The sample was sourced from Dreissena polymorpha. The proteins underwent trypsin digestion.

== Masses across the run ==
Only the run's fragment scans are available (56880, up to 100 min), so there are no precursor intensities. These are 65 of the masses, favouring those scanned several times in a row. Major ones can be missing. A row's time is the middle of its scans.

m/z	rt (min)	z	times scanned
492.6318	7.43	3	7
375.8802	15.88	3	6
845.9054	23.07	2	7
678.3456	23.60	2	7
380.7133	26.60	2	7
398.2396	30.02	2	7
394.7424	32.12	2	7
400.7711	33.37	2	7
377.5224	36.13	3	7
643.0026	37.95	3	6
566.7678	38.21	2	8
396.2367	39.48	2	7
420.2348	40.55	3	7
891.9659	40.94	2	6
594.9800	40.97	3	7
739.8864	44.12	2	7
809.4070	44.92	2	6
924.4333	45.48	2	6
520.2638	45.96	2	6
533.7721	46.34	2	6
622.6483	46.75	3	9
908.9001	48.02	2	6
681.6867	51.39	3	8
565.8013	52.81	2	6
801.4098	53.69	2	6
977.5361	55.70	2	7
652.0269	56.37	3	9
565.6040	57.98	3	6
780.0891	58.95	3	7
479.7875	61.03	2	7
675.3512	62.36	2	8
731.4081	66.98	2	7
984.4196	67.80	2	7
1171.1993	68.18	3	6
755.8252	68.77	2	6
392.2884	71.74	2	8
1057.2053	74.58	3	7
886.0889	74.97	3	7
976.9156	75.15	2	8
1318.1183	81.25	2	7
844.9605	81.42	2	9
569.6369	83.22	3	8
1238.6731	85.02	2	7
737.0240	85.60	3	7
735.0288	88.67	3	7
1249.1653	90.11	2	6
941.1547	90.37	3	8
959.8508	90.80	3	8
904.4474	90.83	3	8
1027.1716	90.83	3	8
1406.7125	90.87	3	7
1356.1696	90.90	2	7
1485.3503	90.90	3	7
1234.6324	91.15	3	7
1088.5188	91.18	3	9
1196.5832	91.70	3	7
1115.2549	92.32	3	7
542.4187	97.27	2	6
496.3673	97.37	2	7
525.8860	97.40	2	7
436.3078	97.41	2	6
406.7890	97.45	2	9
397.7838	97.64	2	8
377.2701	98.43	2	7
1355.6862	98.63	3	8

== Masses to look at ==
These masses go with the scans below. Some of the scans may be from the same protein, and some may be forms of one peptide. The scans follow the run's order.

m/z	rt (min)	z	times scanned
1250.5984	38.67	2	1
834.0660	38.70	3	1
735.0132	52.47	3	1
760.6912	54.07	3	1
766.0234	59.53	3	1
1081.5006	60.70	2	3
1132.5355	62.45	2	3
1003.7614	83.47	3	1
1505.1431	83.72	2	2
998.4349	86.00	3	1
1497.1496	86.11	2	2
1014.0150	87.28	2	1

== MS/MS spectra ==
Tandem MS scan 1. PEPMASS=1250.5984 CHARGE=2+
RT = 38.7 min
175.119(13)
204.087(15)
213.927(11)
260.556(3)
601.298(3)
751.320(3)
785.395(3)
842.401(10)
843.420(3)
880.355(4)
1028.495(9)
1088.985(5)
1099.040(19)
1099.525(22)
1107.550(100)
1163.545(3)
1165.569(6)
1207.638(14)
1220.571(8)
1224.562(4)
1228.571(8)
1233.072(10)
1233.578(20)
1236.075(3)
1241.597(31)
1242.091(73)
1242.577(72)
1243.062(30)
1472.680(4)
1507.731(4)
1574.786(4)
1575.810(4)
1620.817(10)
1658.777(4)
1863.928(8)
Assignments: y1 +R 175.119, y5 601.298, y7 +PS 785.395, y8 +G 842.401, y9 +W 1028.495, y10 +H 1165.569, y14 1507.731, y15 +I 1620.817, y17 +NE 1863.928, y20++ +HGR 1107.550, b7 751.320, b8 +E 880.355, b14 1472.680, b15 +W 1658.777, b22++ 1163.545, y20-NH3++ 1099.040, prec-H2O++ 1241.597, prec-NH3++ 1242.091
Assignment: GNDHGRNEIGATLHWGPSPSQNR (99%)
Source protein: GH16 domain-containing protein (DPMN_188878, A0A9D4DRI8)

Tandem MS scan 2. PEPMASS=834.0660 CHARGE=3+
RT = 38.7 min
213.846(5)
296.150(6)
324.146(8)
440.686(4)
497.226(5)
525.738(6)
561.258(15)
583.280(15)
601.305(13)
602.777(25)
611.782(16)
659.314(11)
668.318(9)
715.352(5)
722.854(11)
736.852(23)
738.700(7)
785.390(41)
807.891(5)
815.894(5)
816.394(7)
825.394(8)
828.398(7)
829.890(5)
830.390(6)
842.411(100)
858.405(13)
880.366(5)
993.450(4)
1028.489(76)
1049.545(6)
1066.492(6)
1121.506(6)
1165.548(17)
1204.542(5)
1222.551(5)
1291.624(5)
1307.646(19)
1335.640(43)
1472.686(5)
The same neutral mass as scan 1, at another charge and at about the same time. The peaks in common include scan 1's b8, b14, y5, y7, y8, y9 and y10.
Assignments: y5 601.305, y7 +PS 785.390, y8 +G 842.411, y9 +W 1028.489, y10 +H 1165.548, y10++ 583.280, y20+++ 738.700, b8 880.366, b8++ 440.686, b9 +I 993.450, b9++ 497.226, b10++ +G 525.738, b11 +A 1121.506, b11++ 561.258, b12 +T 1222.551, b12++ 611.782, b13 +L 1335.640, b13++ 668.318, b14 +H 1472.686, b14++ 736.852, b15++ +W 829.890, b16++ +G 858.405, b12-H2O 1204.542, b12-H2O++ 602.777, b13-H2O++ 659.314, a13 1307.646, prec-NH3+++ 828.398, internal HW-CO 296.150, internal HW 324.146, b15++ M+1 830.390
Assignment: GNDHGRNEIGATLHWGPSPSQNR (90%)
Source protein: GH16 domain-containing protein (DPMN_188878, A0A9D4DRI8)

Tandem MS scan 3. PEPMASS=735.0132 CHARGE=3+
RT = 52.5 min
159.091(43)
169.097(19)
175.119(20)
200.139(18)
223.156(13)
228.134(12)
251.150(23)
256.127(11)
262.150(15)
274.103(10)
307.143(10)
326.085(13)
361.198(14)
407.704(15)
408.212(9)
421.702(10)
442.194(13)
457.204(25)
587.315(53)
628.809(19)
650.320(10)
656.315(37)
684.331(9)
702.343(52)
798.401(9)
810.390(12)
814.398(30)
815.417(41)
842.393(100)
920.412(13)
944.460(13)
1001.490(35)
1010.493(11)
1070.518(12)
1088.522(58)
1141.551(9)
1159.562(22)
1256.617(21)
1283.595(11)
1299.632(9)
Assignments: y1 +R 175.119, y2 +S 262.150, b2 +HL 251.150, b6 656.315, b7 +W 842.393, b7++ 421.702, b9 +PA 1010.493, b12 +SGE 1283.595, b3-H2O 361.198, a2 223.156, a7 814.398, internal PA 169.097, internal SGE 274.103, internal PASGE 442.194, imm W 159.091
Assignment: HLQYGGWPASGEIDIM[+57.0215]ESR (30%); else HLQYGGWPASGEIDIME[+57.0215]SR (5%)
Localization is not certain.
Source protein: GH16 domain-containing protein (DPMN_188878, A0A9D4DRI8), if the peptide is right

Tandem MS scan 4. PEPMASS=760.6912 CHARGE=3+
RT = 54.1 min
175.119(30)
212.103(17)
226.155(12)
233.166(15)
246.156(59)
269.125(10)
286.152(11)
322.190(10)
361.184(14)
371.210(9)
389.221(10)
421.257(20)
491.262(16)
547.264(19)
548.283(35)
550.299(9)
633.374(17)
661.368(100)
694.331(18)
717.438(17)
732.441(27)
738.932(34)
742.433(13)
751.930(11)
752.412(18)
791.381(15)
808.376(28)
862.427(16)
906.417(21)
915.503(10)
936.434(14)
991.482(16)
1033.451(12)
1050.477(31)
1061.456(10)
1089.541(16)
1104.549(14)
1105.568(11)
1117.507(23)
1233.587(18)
Assignments: y1 +R 175.119, y2 +A 246.156, y3 +D 361.184, y4 +W 547.264, y5 +F 694.331, y6 +N 808.376, y7 +Q 936.434, y8 +N 1050.477, b2 +KP 226.155, b3 +Y 389.221, b7 906.417, b9 +PN 1117.507, y8-NH3 1033.451, b3-H2O 371.210
Assignment: KPYW[+15.9949]NNSPNINQNFWDAR (70%)
Source protein: GH16 domain-containing protein (DPMN_188878, A0A9D4DRI8), if the peptide is right

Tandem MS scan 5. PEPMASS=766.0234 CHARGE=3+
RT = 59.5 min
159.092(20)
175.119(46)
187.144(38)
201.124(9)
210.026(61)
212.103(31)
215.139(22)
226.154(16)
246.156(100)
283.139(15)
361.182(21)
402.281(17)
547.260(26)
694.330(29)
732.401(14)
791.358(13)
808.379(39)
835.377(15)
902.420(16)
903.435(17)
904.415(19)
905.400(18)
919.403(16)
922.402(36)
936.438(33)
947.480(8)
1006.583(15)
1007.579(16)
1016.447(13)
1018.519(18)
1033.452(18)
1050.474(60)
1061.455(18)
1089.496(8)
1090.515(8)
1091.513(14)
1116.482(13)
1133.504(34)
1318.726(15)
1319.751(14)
Assignments: y1 +R 175.119, y2 +A 246.156, y3 +D 361.182, y4 +W 547.260, y5 +F 694.330, y6 +N 808.379, y7 +Q 936.438, y8 +N 1050.474, b2 +KP 226.154, b6 835.377, b7 +S 922.402, b9 +PN 1133.504, b17++ 1061.455, y6-NH3 791.358, y7-NH3 919.403, y8-NH3 1033.452, b9-NH3 1116.482, internal PN 212.103, imm W 159.092
Assignment: KPYW[+31.9898]NNSPNINQNFWDAR (85%)
Source protein: GH16 domain-containing protein (DPMN_188878, A0A9D4DRI8)

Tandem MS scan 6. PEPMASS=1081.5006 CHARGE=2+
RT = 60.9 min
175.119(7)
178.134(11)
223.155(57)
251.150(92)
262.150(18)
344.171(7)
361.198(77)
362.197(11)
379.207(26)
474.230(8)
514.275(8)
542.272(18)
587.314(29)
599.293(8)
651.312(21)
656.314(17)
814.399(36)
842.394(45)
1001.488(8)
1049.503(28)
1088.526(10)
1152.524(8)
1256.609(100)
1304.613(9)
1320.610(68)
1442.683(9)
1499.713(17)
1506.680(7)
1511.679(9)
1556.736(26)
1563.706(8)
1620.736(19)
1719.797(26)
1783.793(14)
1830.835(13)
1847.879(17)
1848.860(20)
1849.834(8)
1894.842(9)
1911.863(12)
Assignments: y1 +R 175.119, y2 +S 262.150, y5 +IM[+15.9949]E 651.312, y10 1152.524, y12 +PA 1320.610, y13 +W 1506.680, y14 +G 1563.706, y15 +G 1620.736, y16 +Y 1783.793, y17 +Q 1911.863, b2 +HL 251.150, b3 +Q 379.207, b4 +Y 542.272, b5 +G 599.293, b6 +G 656.314, b7 +W 842.394, b14 1511.679, y4-CH4SO 474.230, y5-CH4SO 587.314, y9-CH4SO 1001.488, y10-CH4SO 1088.526, y12-CH4SO 1256.609, y13-CH4SO 1442.683, y14-CH4SO 1499.713, y15-CH4SO 1556.736, y16-CH4SO 1719.797, y17-NH3 1894.842, b3-H2O 361.198, a2 223.155, a4 514.275, a7 814.399, prec-CH4SO++ 1049.503
Assignment: HLQYGGWPASGEIDIM[+15.9949]ESR (99%)
Source protein: GH16 domain-containing protein (DPMN_188878, A0A9D4DRI8)

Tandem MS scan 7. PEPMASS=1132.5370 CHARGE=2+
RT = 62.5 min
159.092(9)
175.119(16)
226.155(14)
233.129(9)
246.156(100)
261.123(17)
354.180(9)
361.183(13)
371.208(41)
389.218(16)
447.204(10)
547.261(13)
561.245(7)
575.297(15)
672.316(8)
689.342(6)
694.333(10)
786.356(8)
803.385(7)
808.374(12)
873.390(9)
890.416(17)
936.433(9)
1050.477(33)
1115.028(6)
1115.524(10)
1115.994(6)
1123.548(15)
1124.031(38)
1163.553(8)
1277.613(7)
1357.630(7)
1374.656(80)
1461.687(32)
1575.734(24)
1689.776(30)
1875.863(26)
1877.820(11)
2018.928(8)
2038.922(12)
Relative to scan 5, the neutral mass is about 31.99 Da lighter. The peaks in common include that scan's y1, y2, y3, y4, y5, y6, y7 and y8. Moved by the same mass: scan 5's b6 to 803.385, b7 to 890.416.
Assignments: y1 +R 175.119, y2 +A 246.156, y3 +D 361.183, y4 +W 547.261, y5 +F 694.333, y6 +N 808.374, y7 +Q 936.433, y8 +N 1050.477, y9 +I 1163.553, y10 +N 1277.613, y11 +P 1374.656, y12 +S 1461.687, y13 +N 1575.734, y14 +N 1689.776, y15 +W 1875.863, y16 +Y 2038.922, b2 +KP 226.155, b3 +Y 389.218, b4 +W 575.297, b5 +N 689.342, b6 +N 803.385, b7 +S 890.416, b16 2018.928, y11-NH3 1357.630, b3-H2O 371.208, b5-NH3 672.316, b6-NH3 786.356, b7-NH3 873.390, prec-NH3++ 1124.031, internal PY-CO 233.129, internal PY 261.123, internal PYW 447.204, internal PYWN 561.245, imm W 159.092
Assignment: KPYWNNSPNINQNFWDAR (99%)
Source protein: GH16 domain-containing protein (DPMN_188878, A0A9D4DRI8)

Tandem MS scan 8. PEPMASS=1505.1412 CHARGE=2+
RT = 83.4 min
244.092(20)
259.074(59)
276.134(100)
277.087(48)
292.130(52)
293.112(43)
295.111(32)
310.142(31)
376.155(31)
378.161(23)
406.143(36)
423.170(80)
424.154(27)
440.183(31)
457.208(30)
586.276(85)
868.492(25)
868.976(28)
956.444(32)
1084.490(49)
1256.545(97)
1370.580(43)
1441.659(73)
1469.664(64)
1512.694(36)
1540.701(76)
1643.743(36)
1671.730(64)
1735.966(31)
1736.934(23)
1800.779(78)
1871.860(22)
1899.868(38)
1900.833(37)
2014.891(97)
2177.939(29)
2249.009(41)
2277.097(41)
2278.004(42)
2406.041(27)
Assignments: y2 +QY 310.142, y3 +F 457.208, b2 +NE 244.092, b4 +WR 586.276, b7 +PSW 956.444, b8 +Q 1084.490, b10 +GD 1256.545, b11 +N 1370.580, b12 +V 1469.664, b13 +A 1540.701, b14 +M 1671.730, b15 +E 1800.779, b16 +V 1899.868, b17 +D 2014.891, b18 +Y 2177.939, b20 +VE 2406.041, y2-H2O 292.130, y2-NH3 293.112, y3-NH3 440.183, a12 1441.659, a13 1512.694, a14 1643.743, a16 1871.860, internal EM[+15.9949]-H2O 259.074, internal FQ 276.134, internal EM[+15.9949] 277.087, internal M[+15.9949]F 295.111, internal VEM[+15.9949] 376.155, internal EM[+15.9949]F-H2O 406.143, internal M[+15.9949]FQ 423.170, internal EM[+15.9949]F 424.154
Assignment: NEWRPSWQGDNVAMEVDYVEM[+15.9949]FQY (99%)
Source protein: GH16 domain-containing protein (DPMN_188878, A0A9D4DRI8)

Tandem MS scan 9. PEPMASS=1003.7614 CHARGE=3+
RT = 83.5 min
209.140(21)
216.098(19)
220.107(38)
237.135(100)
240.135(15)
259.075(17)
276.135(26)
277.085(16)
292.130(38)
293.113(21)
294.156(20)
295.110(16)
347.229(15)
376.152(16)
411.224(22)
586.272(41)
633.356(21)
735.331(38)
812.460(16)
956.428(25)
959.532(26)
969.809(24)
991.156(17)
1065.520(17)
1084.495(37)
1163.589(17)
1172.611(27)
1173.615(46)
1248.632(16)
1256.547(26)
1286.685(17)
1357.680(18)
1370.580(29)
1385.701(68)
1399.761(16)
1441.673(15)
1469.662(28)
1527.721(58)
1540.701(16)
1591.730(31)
Assignments: b4 586.272, b7 +PSW 956.428, b8 +Q 1084.495, b10 +GD 1256.547, b11 +N 1370.580, b12 +V 1469.662, b12++ 735.331, b13 +A 1540.701, y2-H2O 292.130, y2-NH3 293.113, a2 216.098, internal M[+15.9949]EV 376.152
Assignment: NEWRPSWQGDNVAM[+15.9949]EVDYVEMFQY (50%); else NEWRPSWQGDNVAMEVDYVEM[+15.9949]FQY (40%)
Localization is not certain.
Source protein: GH16 domain-containing protein (DPMN_188878, A0A9D4DRI8)

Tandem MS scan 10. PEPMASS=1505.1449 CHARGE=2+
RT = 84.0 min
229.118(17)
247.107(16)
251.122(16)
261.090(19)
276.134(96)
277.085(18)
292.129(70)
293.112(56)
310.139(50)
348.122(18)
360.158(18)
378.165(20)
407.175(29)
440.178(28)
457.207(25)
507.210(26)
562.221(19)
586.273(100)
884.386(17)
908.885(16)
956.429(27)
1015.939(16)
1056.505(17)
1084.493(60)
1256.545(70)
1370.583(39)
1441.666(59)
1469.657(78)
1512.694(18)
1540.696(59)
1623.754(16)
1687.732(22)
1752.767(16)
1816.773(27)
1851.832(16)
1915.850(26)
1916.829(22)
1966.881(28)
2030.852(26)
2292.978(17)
The same precursor as scan 8. A modification may sit on another residue here, which would move the fragments between the two sites. Shared peaks include that scan's b7, b8, b10, b11, b12, b13, y2 and y3.
Assignments: y2 +QY 310.139, y3 +F 457.207, b4 586.273, b7 +PSW 956.429, b8 +Q 1084.493, b10 +GD 1256.545, b11 +N 1370.583, b12 +V 1469.657, b13 +A 1540.696, b14 +M[+15.9949] 1687.732, b15 +E 1816.773, b15++ 908.885, b16 +V 1915.850, b17 +D 2030.852, b17++ 1015.939, b19 +YV 2292.978, y2-H2O 292.129, y2-NH3 293.112, y3-NH3 440.178, b15-CH4SO 1752.767, b16-CH4SO 1851.832, a8 1056.505, a12 1441.666, a13 1512.694, internal EV 229.118, internal EM 261.090, internal FQ 276.134, internal M[+15.9949]E 277.085, internal AM[+15.9949]E 348.122, internal VEM 360.158, internal VDY 378.165, internal MFQ 407.175, internal EVDY 507.210
Assignment: NEWRPSWQGDNVAM[+15.9949]EVDYVEMFQY (99%)
Source protein: GH16 domain-containing protein (DPMN_188878, A0A9D4DRI8)

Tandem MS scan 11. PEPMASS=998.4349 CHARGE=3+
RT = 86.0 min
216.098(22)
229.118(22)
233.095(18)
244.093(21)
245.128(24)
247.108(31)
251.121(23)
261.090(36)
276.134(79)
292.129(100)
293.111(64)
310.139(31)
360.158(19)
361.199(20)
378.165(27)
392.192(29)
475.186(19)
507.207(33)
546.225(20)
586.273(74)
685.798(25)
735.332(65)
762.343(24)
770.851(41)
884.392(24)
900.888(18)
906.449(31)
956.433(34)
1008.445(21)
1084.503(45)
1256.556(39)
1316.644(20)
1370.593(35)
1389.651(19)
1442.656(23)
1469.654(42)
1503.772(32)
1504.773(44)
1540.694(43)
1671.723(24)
Compared with scan 8, the neutral mass is about 15.98 Da lighter. Recurring here: scan 8's b7, b8, b10, b11, b12, b13, b14 and y2.
Assignments: y2 +QY 310.139, b2 +NE 244.093, b4 +WR 586.273, b7 +PSW 956.433, b8 +Q 1084.503, b10 +GD 1256.556, b11 +N 1370.593, b11++ 685.798, b12 +V 1469.654, b12++ 735.332, b13 +A 1540.694, b13++ 770.851, b14 +M 1671.723, b15++ +E 900.888, y2-H2O 292.129, y2-NH3 293.111, b13-NH3++ 762.343, a2 216.098, internal EV 229.118, internal ME-CO 233.095, internal ME 261.090, internal FQ 276.134, internal MEV 360.158, internal VDY 378.165, internal MEVD 475.186, internal EVDY 507.207
Assignment: NEWRPSWQGDNVAMEVDYVEMFQY (90%)
Source protein: GH16 domain-containing protein (DPMN_188878, A0A9D4DRI8)

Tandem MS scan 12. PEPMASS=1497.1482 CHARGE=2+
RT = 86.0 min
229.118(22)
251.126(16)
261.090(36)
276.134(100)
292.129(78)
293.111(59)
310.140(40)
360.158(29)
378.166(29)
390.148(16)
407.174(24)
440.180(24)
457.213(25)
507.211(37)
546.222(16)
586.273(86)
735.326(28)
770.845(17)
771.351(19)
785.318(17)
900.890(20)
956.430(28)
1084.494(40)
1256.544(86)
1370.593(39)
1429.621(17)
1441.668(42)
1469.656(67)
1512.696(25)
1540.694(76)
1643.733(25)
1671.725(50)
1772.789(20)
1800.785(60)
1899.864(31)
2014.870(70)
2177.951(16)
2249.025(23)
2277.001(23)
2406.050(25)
Same neutral mass as scan 11, at another charge and at about the same time. Shared peaks include scan 11's b11, b12, b12++, b13, b13++, b14, b15++ and y2.
Assignments: y2 +QY 310.140, y3 +F 457.213, b4 586.273, b7 +PSW 956.430, b8 +Q 1084.494, b10 +GD 1256.544, b11 +N 1370.593, b12 +V 1469.656, b12++ 735.326, b13 +A 1540.694, b13++ 770.845, b14 +M 1671.725, b15 +E 1800.785, b15++ 900.890, b16 +V 1899.864, b17 +D 2014.870, b18 +Y 2177.951, b19 +V 2277.001, b20 +E 2406.050, y2-H2O 292.129, y2-NH3 293.111, y3-NH3 440.180, a12 1441.668, a13 1512.696, a14 1643.733, a15 1772.789, internal EV 229.118, internal ME 261.090, internal FQ 276.134, internal MEV 360.158, internal VDY 378.166, internal MFQ 407.174, internal EVDY 507.211, b13++ M+1 771.351
Assignment: NEWRPSWQGDNVAMEVDYVEMFQY (99%)
Source protein: GH16 domain-containing protein (DPMN_188878, A0A9D4DRI8)

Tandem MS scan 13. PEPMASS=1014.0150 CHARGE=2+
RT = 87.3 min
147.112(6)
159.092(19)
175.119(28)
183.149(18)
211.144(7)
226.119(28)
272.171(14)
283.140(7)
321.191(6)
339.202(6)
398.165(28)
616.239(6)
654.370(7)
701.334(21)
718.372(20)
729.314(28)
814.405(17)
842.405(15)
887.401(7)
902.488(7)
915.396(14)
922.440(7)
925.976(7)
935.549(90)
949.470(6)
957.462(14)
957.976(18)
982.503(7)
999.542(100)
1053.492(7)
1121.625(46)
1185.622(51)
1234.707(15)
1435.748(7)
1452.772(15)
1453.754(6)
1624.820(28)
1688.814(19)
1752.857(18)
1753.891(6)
Assignments: y1 +R 175.119, y2 +P 272.171, y5 +WM[+15.9949]L 718.372, y7 +AI 902.488, y8 +P 999.542, y9 +W 1185.622, y13 1688.814, y15++ +PQ 957.462, b2 +IP 211.144, b3 +Q 339.202, b6 +GDW[+31.9898] 729.314, b7 +I 842.405, y5-CH4SO 654.370, y5-NH3 701.334, y8-CH4SO 935.549, y8-NH3 982.503, y9-CH4SO 1121.625, y10-CH4SO 1234.707, y11-CH4SO 1452.772, y13-CH4SO 1624.820, b3-H2O 321.191, a2 183.149, a7 814.405, internal PQ 226.119, internal PQG 283.140, internal PQGD 398.165, internal PQGDW[+31.9898] 616.239, imm W 159.092
Assignment: IPQGDW[+31.9898]IWPAIWM[+15.9949]LPR (80%)
Source protein: GH16 domain-containing protein (DPMN_188878, A0A9D4DRI8), if the peptide is right

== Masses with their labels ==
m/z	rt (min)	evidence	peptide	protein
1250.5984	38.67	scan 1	GNDHGRNEIGATLHWGPSPSQNR	GH16 domain-containing protein (A0A9D4DRI8)
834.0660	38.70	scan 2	GNDHGRNEIGATLHWGPSPSQNR	GH16 domain-containing protein (A0A9D4DRI8)
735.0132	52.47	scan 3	HLQYGGWPASGEIDIM[+57.0215]ESR (only a guess)	GH16 domain-containing protein (A0A9D4DRI8), if the peptide is right
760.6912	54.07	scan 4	KPYW[+15.9949]NNSPNINQNFWDAR (uncertain)	GH16 domain-containing protein (A0A9D4DRI8), if the peptide is right
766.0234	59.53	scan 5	KPYW[+31.9898]NNSPNINQNFWDAR	GH16 domain-containing protein (A0A9D4DRI8)
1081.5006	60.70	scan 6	HLQYGGWPASGEIDIM[+15.9949]ESR	GH16 domain-containing protein (A0A9D4DRI8)
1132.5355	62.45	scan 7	KPYWNNSPNINQNFWDAR	GH16 domain-containing protein (A0A9D4DRI8)
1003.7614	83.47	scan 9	NEWRPSWQGDNVAM[+15.9949]EVDYVEMFQY (site uncertain)	GH16 domain-containing protein (A0A9D4DRI8)
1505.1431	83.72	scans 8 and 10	NEWRPSWQGDNVAMEVDYVEM[+15.9949]FQY	GH16 domain-containing protein (A0A9D4DRI8)
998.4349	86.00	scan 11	NEWRPSWQGDNVAMEVDYVEMFQY	GH16 domain-containing protein (A0A9D4DRI8)
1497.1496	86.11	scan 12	NEWRPSWQGDNVAMEVDYVEMFQY	GH16 domain-containing protein (A0A9D4DRI8)
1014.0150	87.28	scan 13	IPQGDW[+31.9898]IWPAIWM[+15.9949]LPR (uncertain)	GH16 domain-containing protein (A0A9D4DRI8), if the peptide is right

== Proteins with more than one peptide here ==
- Scans 1, 2, 5, 6, 7, 8, 9, 10, 11 and 12: 4 peptides of GH16 domain-containing protein (DPMN_188878, A0A9D4DRI8). These scans cover residues 284-302, 312-334 and 432-473 of its 473 residues. Scans 3, 4 and 13 may belong here too.